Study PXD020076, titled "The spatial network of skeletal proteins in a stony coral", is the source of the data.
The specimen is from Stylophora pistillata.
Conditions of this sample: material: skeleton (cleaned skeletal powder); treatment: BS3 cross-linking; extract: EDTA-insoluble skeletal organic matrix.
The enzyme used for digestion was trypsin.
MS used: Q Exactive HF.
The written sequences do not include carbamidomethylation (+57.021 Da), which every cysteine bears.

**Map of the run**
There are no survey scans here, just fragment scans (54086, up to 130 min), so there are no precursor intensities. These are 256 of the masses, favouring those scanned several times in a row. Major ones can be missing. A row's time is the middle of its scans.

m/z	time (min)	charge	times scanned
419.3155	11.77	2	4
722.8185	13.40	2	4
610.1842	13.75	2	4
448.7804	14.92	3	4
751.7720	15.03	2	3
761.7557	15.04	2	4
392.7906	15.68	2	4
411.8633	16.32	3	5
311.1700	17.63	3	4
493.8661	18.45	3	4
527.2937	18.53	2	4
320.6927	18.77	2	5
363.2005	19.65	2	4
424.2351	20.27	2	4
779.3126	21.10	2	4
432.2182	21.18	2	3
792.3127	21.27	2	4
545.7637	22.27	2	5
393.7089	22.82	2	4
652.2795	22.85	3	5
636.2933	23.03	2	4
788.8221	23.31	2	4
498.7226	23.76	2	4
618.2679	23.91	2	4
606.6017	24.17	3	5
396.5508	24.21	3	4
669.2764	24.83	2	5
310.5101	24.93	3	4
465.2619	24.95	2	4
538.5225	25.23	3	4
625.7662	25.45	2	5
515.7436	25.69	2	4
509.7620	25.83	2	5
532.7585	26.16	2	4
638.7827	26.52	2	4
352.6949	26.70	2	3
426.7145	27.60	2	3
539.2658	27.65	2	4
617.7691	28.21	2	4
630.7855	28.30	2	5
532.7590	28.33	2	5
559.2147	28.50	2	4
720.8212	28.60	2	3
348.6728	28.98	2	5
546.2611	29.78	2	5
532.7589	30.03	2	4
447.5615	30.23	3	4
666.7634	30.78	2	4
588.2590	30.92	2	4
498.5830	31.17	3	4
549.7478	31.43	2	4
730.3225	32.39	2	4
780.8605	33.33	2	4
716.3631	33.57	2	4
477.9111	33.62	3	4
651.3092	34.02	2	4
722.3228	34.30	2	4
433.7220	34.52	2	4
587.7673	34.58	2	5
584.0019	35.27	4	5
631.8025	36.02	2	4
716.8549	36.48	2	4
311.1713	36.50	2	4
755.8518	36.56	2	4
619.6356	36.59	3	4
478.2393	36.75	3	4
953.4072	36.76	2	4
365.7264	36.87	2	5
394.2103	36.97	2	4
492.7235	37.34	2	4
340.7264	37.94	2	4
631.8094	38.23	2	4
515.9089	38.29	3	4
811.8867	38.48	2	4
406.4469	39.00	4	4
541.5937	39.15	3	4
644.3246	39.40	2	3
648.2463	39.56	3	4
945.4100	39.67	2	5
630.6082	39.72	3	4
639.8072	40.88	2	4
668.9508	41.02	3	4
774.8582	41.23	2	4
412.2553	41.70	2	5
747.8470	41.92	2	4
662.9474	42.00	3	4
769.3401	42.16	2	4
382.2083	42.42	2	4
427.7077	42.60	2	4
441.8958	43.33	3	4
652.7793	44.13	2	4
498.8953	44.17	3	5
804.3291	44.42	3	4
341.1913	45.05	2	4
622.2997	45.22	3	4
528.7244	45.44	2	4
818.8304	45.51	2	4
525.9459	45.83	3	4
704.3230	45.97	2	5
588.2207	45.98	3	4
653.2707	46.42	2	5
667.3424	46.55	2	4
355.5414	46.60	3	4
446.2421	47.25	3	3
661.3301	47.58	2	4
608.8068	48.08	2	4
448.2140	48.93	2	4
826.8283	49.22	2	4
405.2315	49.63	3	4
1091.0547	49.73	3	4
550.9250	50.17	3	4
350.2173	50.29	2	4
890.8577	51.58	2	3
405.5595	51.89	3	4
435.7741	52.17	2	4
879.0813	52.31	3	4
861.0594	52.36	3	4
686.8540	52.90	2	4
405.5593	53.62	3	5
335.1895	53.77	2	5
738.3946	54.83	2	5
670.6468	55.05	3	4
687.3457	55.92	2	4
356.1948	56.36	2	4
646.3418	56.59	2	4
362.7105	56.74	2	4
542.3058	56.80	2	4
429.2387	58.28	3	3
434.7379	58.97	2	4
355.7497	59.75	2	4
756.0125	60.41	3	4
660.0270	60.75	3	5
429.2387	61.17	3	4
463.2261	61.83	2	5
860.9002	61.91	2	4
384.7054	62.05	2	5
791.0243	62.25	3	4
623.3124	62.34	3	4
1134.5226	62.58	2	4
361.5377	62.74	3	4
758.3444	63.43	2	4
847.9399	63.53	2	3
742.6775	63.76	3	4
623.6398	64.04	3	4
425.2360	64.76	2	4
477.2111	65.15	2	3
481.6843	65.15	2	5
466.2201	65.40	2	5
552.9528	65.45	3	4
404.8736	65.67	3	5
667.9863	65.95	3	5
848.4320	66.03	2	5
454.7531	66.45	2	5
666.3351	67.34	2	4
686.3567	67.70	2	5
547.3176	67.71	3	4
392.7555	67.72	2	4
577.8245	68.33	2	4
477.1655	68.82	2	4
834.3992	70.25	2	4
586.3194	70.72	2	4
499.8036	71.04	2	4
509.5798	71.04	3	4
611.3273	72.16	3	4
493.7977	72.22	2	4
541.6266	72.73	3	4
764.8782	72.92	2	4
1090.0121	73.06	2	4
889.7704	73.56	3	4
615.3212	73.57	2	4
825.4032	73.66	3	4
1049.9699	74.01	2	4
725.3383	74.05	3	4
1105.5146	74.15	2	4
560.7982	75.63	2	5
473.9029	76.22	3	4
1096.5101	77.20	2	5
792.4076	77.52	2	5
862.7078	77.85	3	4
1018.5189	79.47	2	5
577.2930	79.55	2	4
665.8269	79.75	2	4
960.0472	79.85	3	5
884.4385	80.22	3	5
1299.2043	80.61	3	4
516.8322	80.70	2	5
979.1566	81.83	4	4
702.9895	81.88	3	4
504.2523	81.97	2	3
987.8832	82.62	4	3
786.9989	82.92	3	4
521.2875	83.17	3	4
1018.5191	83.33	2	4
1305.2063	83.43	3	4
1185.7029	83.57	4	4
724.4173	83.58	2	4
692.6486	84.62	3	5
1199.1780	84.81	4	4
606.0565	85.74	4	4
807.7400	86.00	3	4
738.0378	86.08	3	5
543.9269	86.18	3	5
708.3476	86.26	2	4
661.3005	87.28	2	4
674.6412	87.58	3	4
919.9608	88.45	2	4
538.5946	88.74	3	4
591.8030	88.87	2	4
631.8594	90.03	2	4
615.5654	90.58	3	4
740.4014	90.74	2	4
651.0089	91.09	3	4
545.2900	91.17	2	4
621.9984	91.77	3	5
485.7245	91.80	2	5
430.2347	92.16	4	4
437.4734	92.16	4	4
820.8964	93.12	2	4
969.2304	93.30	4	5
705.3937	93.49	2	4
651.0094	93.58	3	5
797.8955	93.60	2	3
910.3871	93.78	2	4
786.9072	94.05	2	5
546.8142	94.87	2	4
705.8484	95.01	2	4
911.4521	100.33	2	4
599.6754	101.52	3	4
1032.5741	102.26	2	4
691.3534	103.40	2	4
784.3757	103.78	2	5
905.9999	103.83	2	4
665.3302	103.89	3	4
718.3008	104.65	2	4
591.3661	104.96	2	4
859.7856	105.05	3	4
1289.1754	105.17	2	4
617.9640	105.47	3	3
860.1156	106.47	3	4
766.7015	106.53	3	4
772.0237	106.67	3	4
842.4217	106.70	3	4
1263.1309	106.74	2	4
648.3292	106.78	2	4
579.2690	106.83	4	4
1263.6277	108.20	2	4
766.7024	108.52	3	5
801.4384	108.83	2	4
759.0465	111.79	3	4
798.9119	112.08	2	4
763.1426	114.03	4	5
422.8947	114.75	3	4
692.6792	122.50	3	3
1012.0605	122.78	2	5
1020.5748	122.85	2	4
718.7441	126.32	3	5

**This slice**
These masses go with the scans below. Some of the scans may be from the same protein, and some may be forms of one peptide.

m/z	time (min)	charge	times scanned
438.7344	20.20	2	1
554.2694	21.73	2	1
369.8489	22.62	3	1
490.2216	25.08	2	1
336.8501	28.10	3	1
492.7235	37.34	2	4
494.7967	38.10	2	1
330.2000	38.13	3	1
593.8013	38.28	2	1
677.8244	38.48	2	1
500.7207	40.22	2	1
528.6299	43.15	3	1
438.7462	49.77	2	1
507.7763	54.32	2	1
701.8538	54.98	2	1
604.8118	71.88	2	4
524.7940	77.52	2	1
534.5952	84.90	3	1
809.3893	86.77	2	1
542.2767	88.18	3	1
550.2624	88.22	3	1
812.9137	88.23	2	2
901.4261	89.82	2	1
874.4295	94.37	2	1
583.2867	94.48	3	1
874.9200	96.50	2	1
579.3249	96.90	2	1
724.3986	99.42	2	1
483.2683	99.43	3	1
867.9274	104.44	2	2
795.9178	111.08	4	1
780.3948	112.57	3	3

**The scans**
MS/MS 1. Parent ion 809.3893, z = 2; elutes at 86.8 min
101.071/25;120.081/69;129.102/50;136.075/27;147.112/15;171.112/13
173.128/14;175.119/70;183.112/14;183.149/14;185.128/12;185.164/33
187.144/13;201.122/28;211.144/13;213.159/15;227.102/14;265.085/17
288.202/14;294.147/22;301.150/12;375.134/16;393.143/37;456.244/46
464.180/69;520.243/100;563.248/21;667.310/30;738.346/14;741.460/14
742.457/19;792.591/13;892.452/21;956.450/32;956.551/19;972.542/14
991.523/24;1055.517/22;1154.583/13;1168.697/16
Putative peptide: M(diox)TQAVVFAAFPEM(ox)K
Est. probability: 85%
Fragment matches: {"y1": 147.112, "y2": 294.147, "y4": 520.243, "y5": 667.310, "y6": 738.346, "y8": 956.450, "y9": 1055.517, "y10": 1154.583, "b2": 265.085, "b3": 393.143, "b4": 464.180, "b5": 563.248, "y1-H2O": 129.102, "y4-CH4SO": 456.244, "y8-CH4SO": 892.452, "y9-CH4SO": 991.523, "b3-H2O": 375.134, "AV internal": 171.112, "PE internal": 227.102, "TQA internal": 301.150, "immonium Q": 101.071, "immonium F": 120.081}

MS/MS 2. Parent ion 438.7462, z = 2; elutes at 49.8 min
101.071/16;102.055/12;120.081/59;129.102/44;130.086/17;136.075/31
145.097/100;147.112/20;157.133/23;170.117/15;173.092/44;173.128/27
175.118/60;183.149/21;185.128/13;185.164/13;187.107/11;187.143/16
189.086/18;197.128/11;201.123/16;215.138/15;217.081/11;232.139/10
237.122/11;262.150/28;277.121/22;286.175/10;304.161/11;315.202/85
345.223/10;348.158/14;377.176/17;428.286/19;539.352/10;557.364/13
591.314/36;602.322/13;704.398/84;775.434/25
Putative peptide: TALM(diox)IPAK
Est. probability: 90%
Fragment matches: {"y1": 147.112, "y3": 315.202, "y4": 428.286, "y5": 591.314, "y6": 704.398, "y7": 775.434, "b2": 173.092, "b3": 286.175, "y1-H2O": 129.102, "y1-NH3": 130.086, "y2-NH3": 201.123, "a2": 145.097, "AL-CO internal": 157.133, "AL internal": 185.128, "LM(diox) internal": 277.121, "ALM(diox) internal": 348.158}

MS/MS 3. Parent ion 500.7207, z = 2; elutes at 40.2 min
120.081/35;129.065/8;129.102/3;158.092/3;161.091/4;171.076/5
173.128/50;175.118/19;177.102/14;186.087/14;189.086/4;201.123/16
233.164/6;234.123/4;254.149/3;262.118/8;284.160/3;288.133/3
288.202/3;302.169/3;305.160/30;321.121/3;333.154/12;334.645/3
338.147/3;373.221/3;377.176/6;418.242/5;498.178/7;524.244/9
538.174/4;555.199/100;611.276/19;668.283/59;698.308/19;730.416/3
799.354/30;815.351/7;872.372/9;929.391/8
Putative peptide: AGGFM(ox)AGMSR
Est. probability: 55%
Other candidates: AGGFMAGM(ox)SR (40%)
Fragment matches, assuming the first: {"y1": 175.118, "y6": 668.283, "y6++": 334.645, "y7": 815.351, "y8": 872.372, "y9": 929.391, "b2": 129.065, "b3": 186.087, "b4": 333.154, "a3": 158.092, "a4": 305.160, "GGF internal": 262.118, "immonium F": 120.081}

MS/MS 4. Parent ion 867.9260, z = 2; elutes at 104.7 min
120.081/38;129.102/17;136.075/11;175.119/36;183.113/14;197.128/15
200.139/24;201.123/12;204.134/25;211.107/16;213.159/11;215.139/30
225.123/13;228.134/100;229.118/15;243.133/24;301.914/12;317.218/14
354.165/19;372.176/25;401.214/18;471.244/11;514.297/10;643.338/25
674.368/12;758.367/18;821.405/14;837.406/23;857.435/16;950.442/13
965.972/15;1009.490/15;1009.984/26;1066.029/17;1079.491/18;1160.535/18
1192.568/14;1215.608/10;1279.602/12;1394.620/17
Putative peptide: INLDSLEEM(ox)LDELGK
Est. probability: 99%
Fragment matches: {"y2": 204.134, "y3": 317.218, "y6": 674.368, "y7": 821.405, "y8": 950.442, "y9": 1079.491, "y10": 1192.568, "y11": 1279.602, "y12": 1394.620, "b2": 228.134, "y1-H2O": 129.102, "y11-CH4SO": 1215.608, "b2-NH3": 211.107, "a2": 200.139, "LEE-H2O internal": 354.165, "LEE internal": 372.176, "LDEL internal": 471.244}

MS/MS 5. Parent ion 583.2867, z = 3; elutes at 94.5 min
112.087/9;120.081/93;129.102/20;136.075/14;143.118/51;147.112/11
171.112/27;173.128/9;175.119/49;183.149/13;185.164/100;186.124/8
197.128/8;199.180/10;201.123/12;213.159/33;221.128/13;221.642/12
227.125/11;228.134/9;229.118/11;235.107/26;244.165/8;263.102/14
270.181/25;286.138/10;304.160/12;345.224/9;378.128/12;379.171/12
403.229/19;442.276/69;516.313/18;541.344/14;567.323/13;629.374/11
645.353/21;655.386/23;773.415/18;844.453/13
Putative peptide: GIDFDLDQAQEIVER
Est. probability: 99%
Fragment matches: {"y1": 175.119, "y2": 304.160, "y3": 403.229, "y4": 516.313, "y5": 645.353, "y6": 773.415, "y7": 844.453, "b2": 171.112, "b3": 286.138, "a2": 143.118, "DFD internal": 378.128, "immonium R-NH3": 112.087, "immonium F": 120.081}

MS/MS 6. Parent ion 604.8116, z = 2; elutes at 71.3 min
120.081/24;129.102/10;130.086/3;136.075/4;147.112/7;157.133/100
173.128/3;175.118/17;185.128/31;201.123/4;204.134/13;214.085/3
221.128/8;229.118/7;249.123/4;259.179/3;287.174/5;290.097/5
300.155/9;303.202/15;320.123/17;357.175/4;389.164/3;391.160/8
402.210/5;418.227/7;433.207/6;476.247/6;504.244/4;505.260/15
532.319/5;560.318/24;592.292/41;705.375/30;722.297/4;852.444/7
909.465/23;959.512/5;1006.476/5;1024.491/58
Putative peptide: AIDGFLSSDVGK
Est. probability: 99%
Fragment matches: {"y1": 147.112, "y2": 204.134, "y3": 303.202, "y4": 418.227, "y5": 505.260, "y6": 592.292, "y7": 705.375, "y8": 852.444, "y9": 909.465, "y10": 1024.491, "b2": 185.128, "b3": 300.155, "b4": 357.175, "b5": 504.244, "y1-H2O": 129.102, "y1-NH3": 130.086, "y10-H2O": 1006.476, "a2": 157.133, "a5": 476.247, "LS-CO internal": 173.128, "LS internal": 201.123, "ID internal": 229.118, "SSD internal": 290.097, "DGF internal": 320.123, "SSDV internal": 389.164, "IDGF internal": 433.207, "immonium F": 120.081}

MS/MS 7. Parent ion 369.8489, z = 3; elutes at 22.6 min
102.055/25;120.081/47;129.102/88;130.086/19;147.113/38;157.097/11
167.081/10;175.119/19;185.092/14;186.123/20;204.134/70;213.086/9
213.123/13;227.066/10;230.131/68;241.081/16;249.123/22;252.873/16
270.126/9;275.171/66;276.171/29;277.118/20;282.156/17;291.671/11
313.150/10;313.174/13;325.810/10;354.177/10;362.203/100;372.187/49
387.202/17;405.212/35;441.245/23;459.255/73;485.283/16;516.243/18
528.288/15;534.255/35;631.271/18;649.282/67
Putative peptide: KFEEDPSAGK
Est. probability: 99%
Fragment matches: {"y1": 147.113, "y2": 204.134, "y3": 275.171, "y4": 362.203, "y5": 459.255, "y5++": 230.131, "b2": 276.171, "b3": 405.212, "b4": 534.255, "b5": 649.282, "y1-H2O": 129.102, "y1-NH3": 130.086, "y2-H2O": 186.123, "y5-H2O": 441.245, "b3-H2O": 387.202, "b4-H2O": 516.243, "b5-H2O": 631.271, "PS-CO internal": 157.097, "PS-H2O internal": 167.081, "PS internal": 185.092, "DP internal": 213.086, "FE-CO internal": 249.123, "FE internal": 277.118, "PSAG internal": 313.150, "immonium E": 102.055, "immonium F": 120.081}

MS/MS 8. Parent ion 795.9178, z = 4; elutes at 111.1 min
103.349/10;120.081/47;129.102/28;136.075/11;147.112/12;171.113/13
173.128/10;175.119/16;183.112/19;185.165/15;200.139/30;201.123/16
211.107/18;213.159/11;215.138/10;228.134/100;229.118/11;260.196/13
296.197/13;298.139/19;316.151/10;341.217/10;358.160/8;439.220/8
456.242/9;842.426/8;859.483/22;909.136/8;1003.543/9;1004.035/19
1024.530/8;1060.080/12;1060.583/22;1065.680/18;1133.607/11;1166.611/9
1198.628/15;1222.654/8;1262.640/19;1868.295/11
Putative peptide: INLDSLEEM(ox)LDELGKLEFSKSQAEALIK via the M+1 peak
Est. probability: 90%
Fragment matches: {"y1": 147.112, "y2": 260.196, "y8": 859.483, "y18++": 1003.543, "y19++": 1060.080, "y20++": 1133.607, "y22++": 1262.640, "b2": 228.134, "b3": 341.217, "b4": 456.242, "y1-H2O": 129.102, "b2-NH3": 211.107, "b4-NH3": 439.220, "a2": 200.139, "LG internal": 171.113, "SL-CO internal": 173.128, "SL-H2O internal": 183.112, "SL internal": 201.123, "LD internal": 229.118, "LDS-H2O internal": 298.139, "LDS internal": 316.151, "LDE internal": 358.160, "immonium F": 120.081, "y19++ iso1": 1060.583}

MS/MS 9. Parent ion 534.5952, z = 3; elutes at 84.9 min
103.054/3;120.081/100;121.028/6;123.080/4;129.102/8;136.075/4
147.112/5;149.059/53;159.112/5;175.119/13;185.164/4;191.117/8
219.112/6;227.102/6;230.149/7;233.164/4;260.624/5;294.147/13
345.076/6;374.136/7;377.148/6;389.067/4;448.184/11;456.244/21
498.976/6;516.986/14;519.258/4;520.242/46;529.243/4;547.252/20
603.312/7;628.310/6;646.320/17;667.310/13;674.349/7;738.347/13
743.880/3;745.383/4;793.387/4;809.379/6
Against scan 1, this peptide measures about 16.00 Da lighter. Shared peaks include scan 1's y1, y2, y4, y5 and y6. Moved by the same mass: that scan's b3 to 377.148, b4 to 448.184, b5 to 547.252.
Putative peptide: M(ox)TQAVVFAAFPEM(ox)K
Est. probability: 99%
Fragment matches: {"y1": 147.112, "y2": 294.147, "y4": 520.242, "y4++": 260.624, "y5": 667.310, "y6": 738.347, "y7": 809.379, "b3": 377.148, "b4": 448.184, "b5": 547.252, "b6": 646.320, "b7": 793.387, "y1-H2O": 129.102, "y2-CH4SO": 230.149, "y4-CH4SO": 456.244, "y5-CH4SO": 603.312, "y6-CH4SO": 674.349, "y7-CH4SO": 745.383, "y9-H2O++": 519.258, "b5-H2O": 529.243, "b6-H2O": 628.310, "FA-CO internal": 191.117, "FA internal": 219.112, "PE internal": 227.102, "PEM(ox) internal": 374.136, "immonium F": 120.081}

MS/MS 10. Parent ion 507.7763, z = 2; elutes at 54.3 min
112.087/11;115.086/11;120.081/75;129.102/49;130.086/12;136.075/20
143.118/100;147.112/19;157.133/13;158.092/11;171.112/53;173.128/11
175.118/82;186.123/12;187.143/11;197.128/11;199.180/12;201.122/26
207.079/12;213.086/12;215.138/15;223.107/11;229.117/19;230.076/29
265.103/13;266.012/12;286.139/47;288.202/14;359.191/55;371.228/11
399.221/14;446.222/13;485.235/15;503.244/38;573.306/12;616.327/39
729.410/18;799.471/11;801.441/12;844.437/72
Putative peptide: AVDLLGSPDK
Est. probability: 99%
Fragment matches: {"y1": 147.112, "y3": 359.191, "y4": 446.222, "y5": 503.244, "y6": 616.327, "y7": 729.410, "y8": 844.437, "b2": 171.112, "b3": 286.139, "b4": 399.221, "y1-H2O": 129.102, "y1-NH3": 130.086, "y5-H2O": 485.235, "a2": 143.118, "a4": 371.228, "DL-CO internal": 201.122, "PD internal": 213.086, "DL internal": 229.117}

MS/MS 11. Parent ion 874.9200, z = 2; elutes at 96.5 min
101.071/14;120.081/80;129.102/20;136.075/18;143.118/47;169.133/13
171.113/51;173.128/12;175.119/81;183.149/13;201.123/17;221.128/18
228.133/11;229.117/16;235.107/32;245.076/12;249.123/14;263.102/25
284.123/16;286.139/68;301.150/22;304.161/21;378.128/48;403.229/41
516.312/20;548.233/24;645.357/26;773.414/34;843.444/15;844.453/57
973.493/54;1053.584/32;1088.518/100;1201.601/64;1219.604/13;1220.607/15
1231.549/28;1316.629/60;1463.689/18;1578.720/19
Compared with scan 5, this peptide measures about 0.99 Da heavier. Recurring here: scan 5's b3, y1, y2, y3, y4, y5, y6 and y7.
Putative peptide: GIDFDLDQ(deam)AQEIVER
Est. probability: 99%
Fragment matches: {"y1": 175.119, "y2": 304.161, "y3": 403.229, "y4": 516.312, "y5": 645.357, "y6": 773.414, "y7": 844.453, "y8": 973.493, "y9": 1088.518, "y10": 1201.601, "y11": 1316.629, "y12": 1463.689, "y13": 1578.720, "b2": 171.113, "b3": 286.139, "b5": 548.233, "a2": 143.118, "ID-CO internal": 201.123, "ID internal": 229.117, "DF-CO internal": 235.107, "DQ(deam) internal": 245.076, "DF internal": 263.102, "DFD internal": 378.128, "immonium Q": 101.071, "immonium F": 120.081}

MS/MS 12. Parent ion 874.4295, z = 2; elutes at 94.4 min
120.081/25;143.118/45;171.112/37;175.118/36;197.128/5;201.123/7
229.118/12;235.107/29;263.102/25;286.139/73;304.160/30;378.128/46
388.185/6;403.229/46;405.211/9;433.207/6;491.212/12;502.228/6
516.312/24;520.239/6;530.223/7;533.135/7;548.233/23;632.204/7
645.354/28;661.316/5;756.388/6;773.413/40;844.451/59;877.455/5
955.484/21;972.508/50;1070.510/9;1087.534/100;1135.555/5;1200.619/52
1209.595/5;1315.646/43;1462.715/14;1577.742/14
Same neutral mass as scan 5, at another charge and at about the same time. Shared peaks include that scan's b3, y1, y2, y3, y4, y5, y6 and y7.
Putative peptide: GIDFDLDQAQEIVER
Est. probability: 99%
Fragment matches: {"y1": 175.118, "y2": 304.160, "y3": 403.229, "y4": 516.312, "y5": 645.354, "y6": 773.413, "y7": 844.451, "y8": 972.508, "y9": 1087.534, "y10": 1200.619, "y11": 1315.646, "y12": 1462.715, "y13": 1577.742, "b2": 171.112, "b3": 286.139, "b4": 433.207, "b5": 548.233, "b6": 661.316, "y6-NH3": 756.388, "y8-NH3": 955.484, "y9-NH3": 1070.510, "b5-H2O": 530.223, "a2": 143.118, "a4": 405.211, "a5": 520.239, "ID-CO internal": 201.123, "ID internal": 229.118, "DF-CO internal": 235.107, "DF internal": 263.102, "DFD internal": 378.128, "IDFD internal": 491.212, "immonium F": 120.081}

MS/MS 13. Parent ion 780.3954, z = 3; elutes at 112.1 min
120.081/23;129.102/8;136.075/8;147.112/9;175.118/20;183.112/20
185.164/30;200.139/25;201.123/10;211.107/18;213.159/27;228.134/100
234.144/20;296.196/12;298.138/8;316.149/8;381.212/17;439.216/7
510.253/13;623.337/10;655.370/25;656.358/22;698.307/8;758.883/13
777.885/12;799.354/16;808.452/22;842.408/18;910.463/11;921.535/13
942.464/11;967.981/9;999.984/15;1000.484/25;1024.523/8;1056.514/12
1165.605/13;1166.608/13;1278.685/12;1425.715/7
Compared with scan 4, the neutral mass is about 604.33 Da heavier. Shared peaks include scan 4's b2. Shifted by that mass: that scan's y2 to 808.452 (y7 here), y3 to 921.535 (y8 here), y6 to 1278.685 (y11 here), y7 to 1425.715 (y12 here).
Putative peptide: INLDSLEEM(ox)LDELGKLEFSK
Est. probability: 99%
Fragment matches: {"y1": 147.112, "y2": 234.144, "y3": 381.212, "y4": 510.253, "y5": 623.337, "y7": 808.452, "y8": 921.535, "y10": 1165.605, "y11": 1278.685, "y12": 1425.715, "y13++": 777.885, "y14++": 842.408, "y16++": 942.464, "y17++": 999.984, "y18++": 1056.514, "b2": 228.134, "b6": 656.358, "y1-H2O": 129.102, "y16-CH4SO++": 910.463, "y17-CH4SO++": 967.981, "y18-CH4SO++": 1024.523, "b2-NH3": 211.107, "b4-NH3": 439.216, "a2": 200.139, "SL-H2O internal": 183.112, "SL internal": 201.123, "LDS-H2O internal": 298.138, "LDS internal": 316.149, "immonium F": 120.081, "y17++ iso1": 1000.484, "y10 iso1": 1166.608}

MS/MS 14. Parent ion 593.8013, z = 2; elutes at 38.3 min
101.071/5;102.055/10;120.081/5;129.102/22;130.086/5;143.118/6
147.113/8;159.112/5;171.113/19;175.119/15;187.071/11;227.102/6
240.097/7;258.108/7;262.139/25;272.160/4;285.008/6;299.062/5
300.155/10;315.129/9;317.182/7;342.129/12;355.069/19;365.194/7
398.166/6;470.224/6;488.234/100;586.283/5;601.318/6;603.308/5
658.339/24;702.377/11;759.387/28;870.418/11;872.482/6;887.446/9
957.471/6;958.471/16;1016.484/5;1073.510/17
Putative peptide: LGEQTGLPEDK
Est. probability: 99%
Fragment matches: {"y1": 147.113, "y2": 262.139, "y4": 488.234, "y5": 601.318, "y6": 658.339, "y7": 759.387, "y8": 887.446, "y9": 1016.484, "y10": 1073.510, "b2": 171.113, "b3": 300.155, "b6": 586.283, "y1-H2O": 129.102, "y1-NH3": 130.086, "y4-H2O": 470.224, "y8-NH3": 870.418, "a2": 143.118, "a3": 272.160, "GE internal": 187.071, "PE internal": 227.102, "EQ-H2O internal": 240.097, "EQ internal": 258.108, "GEQ internal": 315.129, "PED internal": 342.129, "immonium Q": 101.071, "immonium E": 102.055}

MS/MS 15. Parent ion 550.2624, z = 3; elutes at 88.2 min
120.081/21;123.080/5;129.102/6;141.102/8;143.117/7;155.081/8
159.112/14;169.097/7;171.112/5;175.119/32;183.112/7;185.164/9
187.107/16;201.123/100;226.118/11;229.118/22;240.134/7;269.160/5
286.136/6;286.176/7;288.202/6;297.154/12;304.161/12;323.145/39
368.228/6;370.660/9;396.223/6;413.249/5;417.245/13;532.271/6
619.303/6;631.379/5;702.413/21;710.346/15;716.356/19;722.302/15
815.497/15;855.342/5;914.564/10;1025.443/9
Putative peptide: DLGPAAVGLDPSDLER + an aluminium ion in place of three protons (+23.958 Da) (site open)
Est. probability: 90%
Fragment matches: {"y1": 175.119, "y2": 304.161, "y3": 417.245, "y4": 532.271, "y5": 619.303, "y6": 716.356, "y7": 855.342, "y9": 1025.443, "b2": 229.118, "b3": 286.136, "a2": 201.123, "PA-CO internal": 141.102, "LG-CO internal": 143.117, "GP internal": 155.081, "PA internal": 169.097, "LG internal": 171.112, "GPA internal": 226.118, "PAA internal": 240.134, "GPAA internal": 297.154, "PAAVG internal": 396.223}

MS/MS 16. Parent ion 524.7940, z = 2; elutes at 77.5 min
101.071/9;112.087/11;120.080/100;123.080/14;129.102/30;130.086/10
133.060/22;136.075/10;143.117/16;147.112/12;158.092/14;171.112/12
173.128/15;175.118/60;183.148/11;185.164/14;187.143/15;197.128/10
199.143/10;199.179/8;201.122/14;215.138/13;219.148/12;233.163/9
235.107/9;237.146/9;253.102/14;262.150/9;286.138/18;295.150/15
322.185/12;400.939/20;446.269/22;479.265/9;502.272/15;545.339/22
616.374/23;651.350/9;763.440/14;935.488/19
Putative peptide: LGDFAVALSR
Est. probability: 99%
Fragment matches: {"y1": 175.118, "y2": 262.150, "y4": 446.269, "y5": 545.339, "y6": 616.374, "y7": 763.440, "y9": 935.488, "b2": 171.112, "b3": 286.138, "y1-NH3": 158.092, "a2": 143.117, "LS-CO internal": 173.128, "LS internal": 201.122, "immonium R-NH3": 112.087, "immonium F": 120.080}

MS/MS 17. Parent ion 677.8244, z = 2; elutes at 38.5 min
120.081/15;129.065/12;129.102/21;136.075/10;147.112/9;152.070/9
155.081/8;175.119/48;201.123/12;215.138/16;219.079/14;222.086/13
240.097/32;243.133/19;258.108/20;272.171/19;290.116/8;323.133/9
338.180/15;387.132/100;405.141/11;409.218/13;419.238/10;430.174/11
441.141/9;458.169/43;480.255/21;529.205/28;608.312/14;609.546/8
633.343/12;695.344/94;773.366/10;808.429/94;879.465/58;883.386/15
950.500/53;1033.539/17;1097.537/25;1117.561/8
Putative peptide: EQM(ox)AALSQAAYR
Est. probability: 99%
Fragment matches: {"y1": 175.119, "y2": 338.180, "y3": 409.218, "y4": 480.255, "y5": 608.312, "y6": 695.344, "y7": 808.429, "y8": 879.465, "y9": 950.500, "y10": 1097.537, "b2": 258.108, "b3": 405.141, "y10-CH4SO": 1033.539, "b2-H2O": 240.097, "b3-H2O": 387.132, "b4-H2O": 458.169, "b5-H2O": 529.205, "LS internal": 201.123, "M(ox)A internal": 219.079, "M(ox)AA internal": 290.116, "immonium Y": 136.075}

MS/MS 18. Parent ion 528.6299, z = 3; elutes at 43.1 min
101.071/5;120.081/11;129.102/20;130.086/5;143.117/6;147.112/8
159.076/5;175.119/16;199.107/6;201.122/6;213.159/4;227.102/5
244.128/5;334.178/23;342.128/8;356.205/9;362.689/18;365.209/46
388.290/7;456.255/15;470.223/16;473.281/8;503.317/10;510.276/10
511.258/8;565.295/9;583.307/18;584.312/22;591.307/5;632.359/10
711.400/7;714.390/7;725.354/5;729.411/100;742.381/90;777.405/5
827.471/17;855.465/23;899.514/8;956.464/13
Putative peptide: RLGEQTGLPEDKLK
Est. probability: 99%
Fragment matches: {"y1": 147.112, "y3": 388.290, "y4": 503.317, "y5": 632.359, "y6": 729.411, "y6++": 365.209, "y8": 899.514, "y13++": 714.390, "b4": 456.255, "b5": 584.312, "b7": 742.381, "b8": 855.465, "y1-H2O": 129.102, "y1-NH3": 130.086, "y6-H2O": 711.400, "y6-H2O++": 356.205, "b6-H2O++": 334.178, "b7-NH3": 725.354, "b7-H2O++": 362.689, "a8": 827.471, "TG internal": 159.076, "PE-CO internal": 199.107, "PE internal": 227.102, "DK internal": 244.128, "PED internal": 342.128, "PEDK internal": 470.223, "PEDKL internal": 583.307, "immonium Q": 101.071}

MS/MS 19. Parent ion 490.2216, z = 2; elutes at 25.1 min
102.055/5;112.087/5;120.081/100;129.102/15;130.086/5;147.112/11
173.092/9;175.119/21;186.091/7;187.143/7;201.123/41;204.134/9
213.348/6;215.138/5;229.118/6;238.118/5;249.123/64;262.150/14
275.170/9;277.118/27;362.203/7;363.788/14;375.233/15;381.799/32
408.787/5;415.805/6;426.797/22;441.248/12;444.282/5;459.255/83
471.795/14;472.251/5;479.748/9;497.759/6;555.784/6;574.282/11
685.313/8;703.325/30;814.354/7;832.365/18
Relative to scan 7, the neutral mass is about 128.10 Da lighter. Shared peaks include that scan's y1, y2, y3, y4 and y5. Shifted by that mass: that scan's b3 to 277.118 (b2 here).
Putative peptide: FEEDPSAGK
Est. probability: 99%
Fragment matches: {"y1": 147.112, "y2": 204.134, "y3": 275.170, "y4": 362.203, "y5": 459.255, "y6": 574.282, "y7": 703.325, "y8": 832.365, "b2": 277.118, "y1-H2O": 129.102, "y1-NH3": 130.086, "y4-NH3++": 173.092, "y5-H2O": 441.248, "y7-H2O": 685.313, "y8-H2O": 814.354, "a2": 249.123, "immonium E": 102.055, "immonium F": 120.081}

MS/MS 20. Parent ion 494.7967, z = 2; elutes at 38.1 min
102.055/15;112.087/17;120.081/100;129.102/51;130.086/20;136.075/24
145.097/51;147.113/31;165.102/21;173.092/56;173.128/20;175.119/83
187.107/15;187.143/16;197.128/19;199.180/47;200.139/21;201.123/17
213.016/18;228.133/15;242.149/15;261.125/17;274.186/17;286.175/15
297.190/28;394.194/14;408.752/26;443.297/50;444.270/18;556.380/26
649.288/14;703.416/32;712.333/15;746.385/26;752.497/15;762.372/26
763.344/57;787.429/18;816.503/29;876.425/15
Relative to scan 2, this peptide measures about 112.10 Da heavier. Recurring here: that scan's b2, b3 and y1. Moved by the same mass: scan 2's y5 to 703.416 (y6 here), y6 to 816.503 (y7 here).
Putative peptide: TALM(ox)IPAKK
Est. probability: 99%
Fragment matches: {"y1": 147.113, "y4": 443.297, "y5": 556.380, "y6": 703.416, "y7": 816.503, "y7++": 408.752, "y8++": 444.270, "b2": 173.092, "b3": 286.175, "y1-H2O": 129.102, "y1-NH3": 130.086, "y7-CH4SO": 752.497, "a2": 145.097, "PAK internal": 297.190}

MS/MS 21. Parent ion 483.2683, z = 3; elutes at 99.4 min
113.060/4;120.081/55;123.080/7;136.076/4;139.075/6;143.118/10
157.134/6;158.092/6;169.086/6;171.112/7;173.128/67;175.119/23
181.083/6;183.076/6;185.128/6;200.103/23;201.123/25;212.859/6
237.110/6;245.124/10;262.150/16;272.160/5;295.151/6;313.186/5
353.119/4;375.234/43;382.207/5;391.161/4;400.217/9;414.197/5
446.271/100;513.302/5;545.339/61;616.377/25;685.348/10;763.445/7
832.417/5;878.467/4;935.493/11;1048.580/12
Against scan 16, this peptide measures about 399.21 Da heavier. The peaks in common include that scan's y1, y2, y4, y5, y6, y7 and y9. Shifted by that mass: that scan's b3 to 685.348 (b7 here).
Putative peptide: SIAQLGDFAVALSR
Est. probability: 99%
Fragment matches: {"y1": 175.119, "y2": 262.150, "y3": 375.234, "y4": 446.271, "y5": 545.339, "y6": 616.377, "y7": 763.445, "y8": 878.467, "y9": 935.493, "y10": 1048.580, "b2": 201.123, "b3": 272.160, "b4": 400.217, "b5": 513.302, "b7": 685.348, "b8": 832.417, "y1-NH3": 158.092, "y2-NH3": 245.124, "b4-H2O": 382.207, "a2": 173.128, "LG-CO internal": 143.118, "IA-CO internal": 157.134, "LG internal": 171.112, "IA internal": 185.128, "AQ internal": 200.103, "IAQ internal": 313.186, "GDFA internal": 391.161, "QLGD internal": 414.197, "immonium F": 120.081}

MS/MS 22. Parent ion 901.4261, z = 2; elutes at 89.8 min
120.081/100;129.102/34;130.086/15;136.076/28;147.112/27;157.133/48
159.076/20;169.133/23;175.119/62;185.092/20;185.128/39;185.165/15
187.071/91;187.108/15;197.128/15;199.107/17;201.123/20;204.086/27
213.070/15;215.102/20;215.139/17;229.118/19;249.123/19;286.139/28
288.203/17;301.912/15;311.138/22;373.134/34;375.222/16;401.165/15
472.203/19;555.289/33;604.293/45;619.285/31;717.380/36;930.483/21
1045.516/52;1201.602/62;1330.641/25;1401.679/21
Putative peptide: GEVDAEGVDNVINN(deam)LDK
Est. probability: 75%
Other candidates: GEVDAEGVDNVIN(deam)NLDK (25%)
Fragment matches, assuming the first: {"y1": 147.112, "y3": 375.222, "y5": 604.293, "y6": 717.380, "y8": 930.483, "y9": 1045.516, "y11": 1201.602, "y12": 1330.641, "y13": 1401.679, "b2": 187.071, "b3": 286.139, "b4": 401.165, "b5": 472.203, "y1-H2O": 129.102, "y1-NH3": 130.086, "a2": 159.076, "VD-CO internal": 187.108, "EV-CO internal": 201.123, "VD internal": 215.102, "EV internal": 229.118, "DAEG internal": 373.134}

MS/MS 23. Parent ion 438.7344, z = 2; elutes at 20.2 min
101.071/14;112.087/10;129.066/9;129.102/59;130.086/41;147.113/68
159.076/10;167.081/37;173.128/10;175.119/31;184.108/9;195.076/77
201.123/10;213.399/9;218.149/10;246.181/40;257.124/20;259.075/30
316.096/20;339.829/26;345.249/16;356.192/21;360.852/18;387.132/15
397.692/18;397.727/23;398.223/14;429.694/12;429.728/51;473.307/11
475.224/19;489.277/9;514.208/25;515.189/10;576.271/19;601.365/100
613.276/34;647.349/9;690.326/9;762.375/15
Putative peptide: QM(ox)GAQVVK
Est. probability: 99%
Fragment matches: {"y1": 147.113, "y2": 246.181, "y3": 345.249, "y4": 473.307, "y6": 601.365, "y1-H2O": 129.102, "y1-NH3": 130.086, "b2-NH3": 259.075, "b3-NH3": 316.096, "b4-NH3": 387.132, "b5-H2O": 514.208, "b5-NH3": 515.189, "b6-H2O": 613.276, "a1": 101.071, "p-H2O++": 429.728, "GA internal": 129.066, "GAQ internal": 257.124, "GAQV internal": 356.192}

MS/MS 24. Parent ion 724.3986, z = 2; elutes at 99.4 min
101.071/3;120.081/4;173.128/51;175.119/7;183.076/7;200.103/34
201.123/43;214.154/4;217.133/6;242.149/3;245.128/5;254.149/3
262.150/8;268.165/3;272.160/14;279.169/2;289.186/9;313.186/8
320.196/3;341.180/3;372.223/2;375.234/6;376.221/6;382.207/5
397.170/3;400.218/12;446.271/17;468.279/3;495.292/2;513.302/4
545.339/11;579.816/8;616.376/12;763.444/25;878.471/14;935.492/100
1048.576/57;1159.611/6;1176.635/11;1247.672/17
The same neutral mass as scan 21, in a different charge state and at about the same time. Recurring here: that scan's y3, y4, y5, y6, y7, y8, y9 and y10.
Putative peptide: SIAQLGDFAVALSR
Est. probability: 99%
Fragment matches: {"y1": 175.119, "y2": 262.150, "y3": 375.234, "y4": 446.271, "y5": 545.339, "y6": 616.376, "y7": 763.444, "y8": 878.471, "y9": 935.492, "y10": 1048.576, "y11": 1176.635, "y12": 1247.672, "b2": 201.123, "b3": 272.160, "b4": 400.218, "b5": 513.302, "y11-NH3": 1159.611, "y11-H2O++": 579.816, "b3-H2O": 254.149, "b4-H2O": 382.207, "b5-H2O": 495.292, "a2": 173.128, "a4": 372.223, "AQ internal": 200.103, "QL-CO internal": 214.154, "QL internal": 242.149, "IAQ internal": 313.186, "immonium Q": 101.071, "immonium F": 120.081}

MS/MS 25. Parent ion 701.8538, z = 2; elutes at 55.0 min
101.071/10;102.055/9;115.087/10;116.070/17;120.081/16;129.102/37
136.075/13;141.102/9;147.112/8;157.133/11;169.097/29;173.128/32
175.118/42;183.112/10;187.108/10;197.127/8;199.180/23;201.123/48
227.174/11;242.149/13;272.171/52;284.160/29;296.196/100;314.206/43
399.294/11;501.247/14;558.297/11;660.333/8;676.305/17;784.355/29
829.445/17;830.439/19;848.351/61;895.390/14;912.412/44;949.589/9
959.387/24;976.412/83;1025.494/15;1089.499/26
Putative peptide: LSLIQGDM(ox)QEPR
Est. probability: 99%
Fragment matches: {"y1": 175.118, "y2": 272.171, "y5": 676.305, "y7": 848.351, "y8": 976.412, "y9": 1089.499, "b2": 201.123, "b3": 314.206, "y7-CH4SO": 784.355, "y8-CH4SO": 912.412, "y8-NH3": 959.387, "y9-CH4SO": 1025.494, "b2-H2O": 183.112, "b3-H2O": 296.196, "a2": 173.128, "LI-CO internal": 199.180, "LI internal": 227.174, "IQ internal": 242.149, "immonium Q": 101.071, "immonium E": 102.055}

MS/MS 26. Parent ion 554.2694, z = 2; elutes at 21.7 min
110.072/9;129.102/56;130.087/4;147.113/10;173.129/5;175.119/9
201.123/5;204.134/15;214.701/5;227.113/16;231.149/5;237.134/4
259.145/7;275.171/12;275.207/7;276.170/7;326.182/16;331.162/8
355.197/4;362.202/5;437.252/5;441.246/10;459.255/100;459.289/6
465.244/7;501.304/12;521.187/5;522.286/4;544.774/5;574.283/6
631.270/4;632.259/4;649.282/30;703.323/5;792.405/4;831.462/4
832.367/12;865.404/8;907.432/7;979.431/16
Same neutral mass as scan 7, in a different charge state. Shared peaks include scan 7's b2, b5, y1, y2, y3, y4 and y5.
Putative peptide: KFEEDPSAGK
Est. probability: 99%
Fragment matches: {"y1": 147.113, "y2": 204.134, "y3": 275.171, "y4": 362.202, "y5": 459.255, "y6": 574.283, "y7": 703.323, "y8": 832.367, "y9": 979.431, "b2": 276.170, "b5": 649.282, "y1-H2O": 129.102, "y1-NH3": 130.087, "y5-H2O": 441.246, "b2-NH3": 259.145, "b5-H2O": 631.270, "b5-NH3": 632.259, "FEED internal": 521.187}

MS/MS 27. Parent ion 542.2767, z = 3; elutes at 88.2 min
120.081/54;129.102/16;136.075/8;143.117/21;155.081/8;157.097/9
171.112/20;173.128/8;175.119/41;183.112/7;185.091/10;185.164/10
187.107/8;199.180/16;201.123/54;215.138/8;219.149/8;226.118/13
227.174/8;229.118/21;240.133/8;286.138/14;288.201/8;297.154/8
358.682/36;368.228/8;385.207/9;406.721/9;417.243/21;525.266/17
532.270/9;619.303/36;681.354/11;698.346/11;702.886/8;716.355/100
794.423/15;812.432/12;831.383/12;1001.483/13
Against scan 15, this peptide measures about 23.96 Da lighter. The peaks in common include scan 15's b2, b3, y1, y3, y4, y5 and y6. Shifted by that mass: that scan's y7 to 831.383, y9 to 1001.483.
Putative peptide: DLGPAAVGLDPSDLER
Est. probability: 99%
Fragment matches: {"y1": 175.119, "y3": 417.243, "y4": 532.270, "y5": 619.303, "y6": 716.355, "y6++": 358.682, "y7": 831.383, "y9": 1001.483, "b2": 229.118, "b3": 286.138, "b6": 525.266, "b8": 681.354, "y6-H2O": 698.346, "a2": 201.123, "VG-CO internal": 129.102, "LG-CO internal": 143.117, "GP internal": 155.081, "VG internal": 157.097, "LG internal": 171.112, "PS internal": 185.091, "GPA internal": 226.118, "PAA internal": 240.133, "GPAA internal": 297.154, "VGLD internal": 385.207}

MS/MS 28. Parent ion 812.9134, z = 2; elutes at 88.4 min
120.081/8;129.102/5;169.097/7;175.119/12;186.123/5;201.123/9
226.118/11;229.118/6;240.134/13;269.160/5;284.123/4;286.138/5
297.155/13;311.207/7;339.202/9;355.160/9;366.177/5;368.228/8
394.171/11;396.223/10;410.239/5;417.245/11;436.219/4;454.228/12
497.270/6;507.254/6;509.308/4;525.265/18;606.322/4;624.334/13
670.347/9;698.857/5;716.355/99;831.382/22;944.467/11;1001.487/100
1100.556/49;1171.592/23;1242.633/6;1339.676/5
Same neutral mass as scan 27, in a different charge state and at about the same time. The peaks in common include scan 27's b2, b3, b6, y1, y3, y6, y7 and y9.
Putative peptide: DLGPAAVGLDPSDLER
Est. probability: 99%
Fragment matches: {"y1": 175.119, "y3": 417.245, "y6": 716.355, "y7": 831.382, "y8": 944.467, "y9": 1001.487, "y10": 1100.556, "y11": 1171.592, "y12": 1242.633, "y13": 1339.676, "y13++": 670.347, "y14++": 698.857, "b2": 229.118, "b3": 286.138, "b5": 454.228, "b6": 525.265, "b7": 624.334, "b5-H2O": 436.219, "b6-H2O": 507.254, "b7-H2O": 606.322, "a2": 201.123, "a6": 497.270, "PA internal": 169.097, "GPA internal": 226.118, "PAA internal": 240.134, "GPAA internal": 297.155, "LGPA internal": 339.202, "PAAVG internal": 396.223, "PAAVGL internal": 509.308}

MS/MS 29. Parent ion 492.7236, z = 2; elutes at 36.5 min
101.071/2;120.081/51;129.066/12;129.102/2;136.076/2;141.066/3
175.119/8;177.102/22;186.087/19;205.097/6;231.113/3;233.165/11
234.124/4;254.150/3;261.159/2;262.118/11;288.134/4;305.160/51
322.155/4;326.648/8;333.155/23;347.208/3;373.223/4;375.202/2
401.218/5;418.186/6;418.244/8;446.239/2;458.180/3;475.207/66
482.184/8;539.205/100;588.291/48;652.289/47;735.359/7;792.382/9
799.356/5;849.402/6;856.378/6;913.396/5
Putative peptide: AGGFMAGMSR
Est. probability: 80%
Fragment matches: {"y1": 175.119, "y6": 652.289, "y6++": 326.648, "y7": 799.356, "y8": 856.378, "y9": 913.396, "b2": 129.066, "b3": 186.087, "b4": 333.155, "a2": 101.071, "a4": 305.160, "GGF internal": 262.118, "immonium F": 120.081}

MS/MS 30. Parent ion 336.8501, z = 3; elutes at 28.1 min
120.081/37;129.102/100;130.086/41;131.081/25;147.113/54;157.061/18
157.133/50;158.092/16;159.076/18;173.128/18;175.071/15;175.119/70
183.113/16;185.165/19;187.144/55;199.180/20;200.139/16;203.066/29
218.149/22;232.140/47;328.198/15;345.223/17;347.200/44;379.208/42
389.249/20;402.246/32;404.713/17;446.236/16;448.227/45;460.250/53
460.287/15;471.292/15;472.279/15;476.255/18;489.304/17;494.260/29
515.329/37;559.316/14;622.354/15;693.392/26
Putative peptide: LSDAKEFAK
Est. probability: 99%
Fragment matches: {"y1": 147.113, "y2": 218.149, "y3++": 183.113, "y4": 494.260, "y5": 622.354, "y6": 693.392, "y6++": 347.200, "y7++": 404.713, "y8++": 448.227, "y1-H2O": 129.102, "y1-NH3": 130.086, "y2-H2O": 200.139, "a2": 173.128, "immonium F": 120.081}

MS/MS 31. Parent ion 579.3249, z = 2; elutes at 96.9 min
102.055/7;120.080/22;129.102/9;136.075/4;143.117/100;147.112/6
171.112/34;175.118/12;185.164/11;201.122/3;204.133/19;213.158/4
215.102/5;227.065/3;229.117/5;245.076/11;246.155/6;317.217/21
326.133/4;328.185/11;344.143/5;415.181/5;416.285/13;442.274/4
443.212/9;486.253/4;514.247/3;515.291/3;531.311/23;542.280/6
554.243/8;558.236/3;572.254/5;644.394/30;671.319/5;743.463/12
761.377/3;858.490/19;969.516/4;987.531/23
Putative peptide: GIEDVIDVLGK
Est. probability: 99%
Fragment matches: {"y1": 147.112, "y2": 204.133, "y3": 317.217, "y4": 416.285, "y5": 531.311, "y6": 644.394, "y7": 743.463, "y8": 858.490, "y9": 987.531, "b2": 171.112, "b4": 415.181, "b5": 514.247, "y1-H2O": 129.102, "y9-H2O": 969.516, "a2": 143.117, "a5": 486.253, "VI-CO internal": 185.164, "ID-CO internal": 201.122, "VI internal": 213.158, "DV internal": 215.102, "ED-H2O internal": 227.065, "ID internal": 229.117, "ED internal": 245.076, "EDV-H2O internal": 326.133, "DVI internal": 328.185, "EDV internal": 344.143, "DVID internal": 443.212, "immonium E": 102.055}

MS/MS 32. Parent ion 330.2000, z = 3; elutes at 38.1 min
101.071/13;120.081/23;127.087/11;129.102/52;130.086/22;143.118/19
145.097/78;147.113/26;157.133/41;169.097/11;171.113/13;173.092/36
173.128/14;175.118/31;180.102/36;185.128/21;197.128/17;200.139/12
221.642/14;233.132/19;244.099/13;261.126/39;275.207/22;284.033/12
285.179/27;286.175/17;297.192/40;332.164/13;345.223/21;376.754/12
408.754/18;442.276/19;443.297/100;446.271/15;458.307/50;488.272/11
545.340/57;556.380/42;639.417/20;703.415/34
The same neutral mass as scan 20, at another charge and at about the same time. Recurring here: scan 20's b2, b3, y1, y4, y5, y6 and y7++.
Putative peptide: TALM(ox)IPAKK
Est. probability: 99%
Fragment matches: {"y1": 147.113, "y2": 275.207, "y4": 443.297, "y5": 556.380, "y6": 703.415, "y7++": 408.754, "b2": 173.092, "b3": 286.175, "y1-H2O": 129.102, "y1-NH3": 130.086, "y6-CH4SO": 639.417, "y7-CH4SO++": 376.754, "a2": 145.097, "PAK internal": 297.192, "ALM(ox) internal": 332.164}

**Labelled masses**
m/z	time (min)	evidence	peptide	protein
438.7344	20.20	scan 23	QM(ox)GAQVVK	Otoa
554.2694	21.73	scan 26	KFEEDPSAGK	Otoa
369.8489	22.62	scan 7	KFEEDPSAGK	Otoa
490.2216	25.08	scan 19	FEEDPSAGK	Otoa
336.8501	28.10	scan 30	LSDAKEFAK	Otoa
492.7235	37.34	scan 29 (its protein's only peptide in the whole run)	AGGFMAGMSR (uncertain)	lap-2, if the peptide is right (rests on one peptide)
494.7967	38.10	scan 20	TALM(ox)IPAKK	Otoa
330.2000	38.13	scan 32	TALM(ox)IPAKK	Otoa
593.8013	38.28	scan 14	LGEQTGLPEDK	Otoa
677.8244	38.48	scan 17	EQM(ox)AALSQAAYR	Otoa
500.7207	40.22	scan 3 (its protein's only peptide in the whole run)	AGGFM(ox)AGMSR (site uncertain)	lap-2 (rests on one peptide)
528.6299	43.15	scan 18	RLGEQTGLPEDKLK	Otoa
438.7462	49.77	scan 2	TALM(diox)IPAK	Otoa
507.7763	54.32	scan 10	AVDLLGSPDK	Otoa
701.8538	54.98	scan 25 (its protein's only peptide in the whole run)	LSLIQGDM(ox)QEPR	SMARCA4 (rests on one peptide)
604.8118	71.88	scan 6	AIDGFLSSDVGK	Otoa
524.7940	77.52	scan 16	LGDFAVALSR	Otoa
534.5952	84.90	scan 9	M(ox)TQAVVFAAFPEM(ox)K	Otoa
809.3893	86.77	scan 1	M(diox)TQAVVFAAFPEM(ox)K	Otoa
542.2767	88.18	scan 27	DLGPAAVGLDPSDLER	Otoa
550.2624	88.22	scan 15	DLGPAAVGLDPSDLER with an aluminium ion in place of three protons (+23.958 Da) (unlocalised)	Otoa
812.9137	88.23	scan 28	DLGPAAVGLDPSDLER	Otoa
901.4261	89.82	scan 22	GEVDAEGVDNVINN(deam)LDK (site uncertain)	Otoa
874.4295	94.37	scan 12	GIDFDLDQAQEIVER	Otoa
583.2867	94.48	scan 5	GIDFDLDQAQEIVER	Otoa
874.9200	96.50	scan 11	GIDFDLDQ(deam)AQEIVER	Otoa
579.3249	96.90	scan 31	GIEDVIDVLGK	Otoa
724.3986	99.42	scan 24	SIAQLGDFAVALSR	Otoa
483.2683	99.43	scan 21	SIAQLGDFAVALSR	Otoa
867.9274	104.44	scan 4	INLDSLEEM(ox)LDELGK	Otoa
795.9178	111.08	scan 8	INLDSLEEM(ox)LDELGKLEFSKSQAEALIK via the M+1 peak	Otoa
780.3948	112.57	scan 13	INLDSLEEM(ox)LDELGKLEFSK	Otoa

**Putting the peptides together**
- Scans 1, 2, 4, 5, 6, 7, 8, 9, 10, 11, 12, 13, 14, 15, 16, 17, 18, 19, 20, 21, 22, 23, 24, 26, 27, 28, 30, 31 and 32: 21 peptides of Otoancorin (Otoa, A0A2B4SUC9). These scans cover residues 105-113, 184-195, 250-258, 380-389, 412-419, 427-441, 462-487, 503-543, 608-618, 682-695 and 786-829 of its 1163 residues.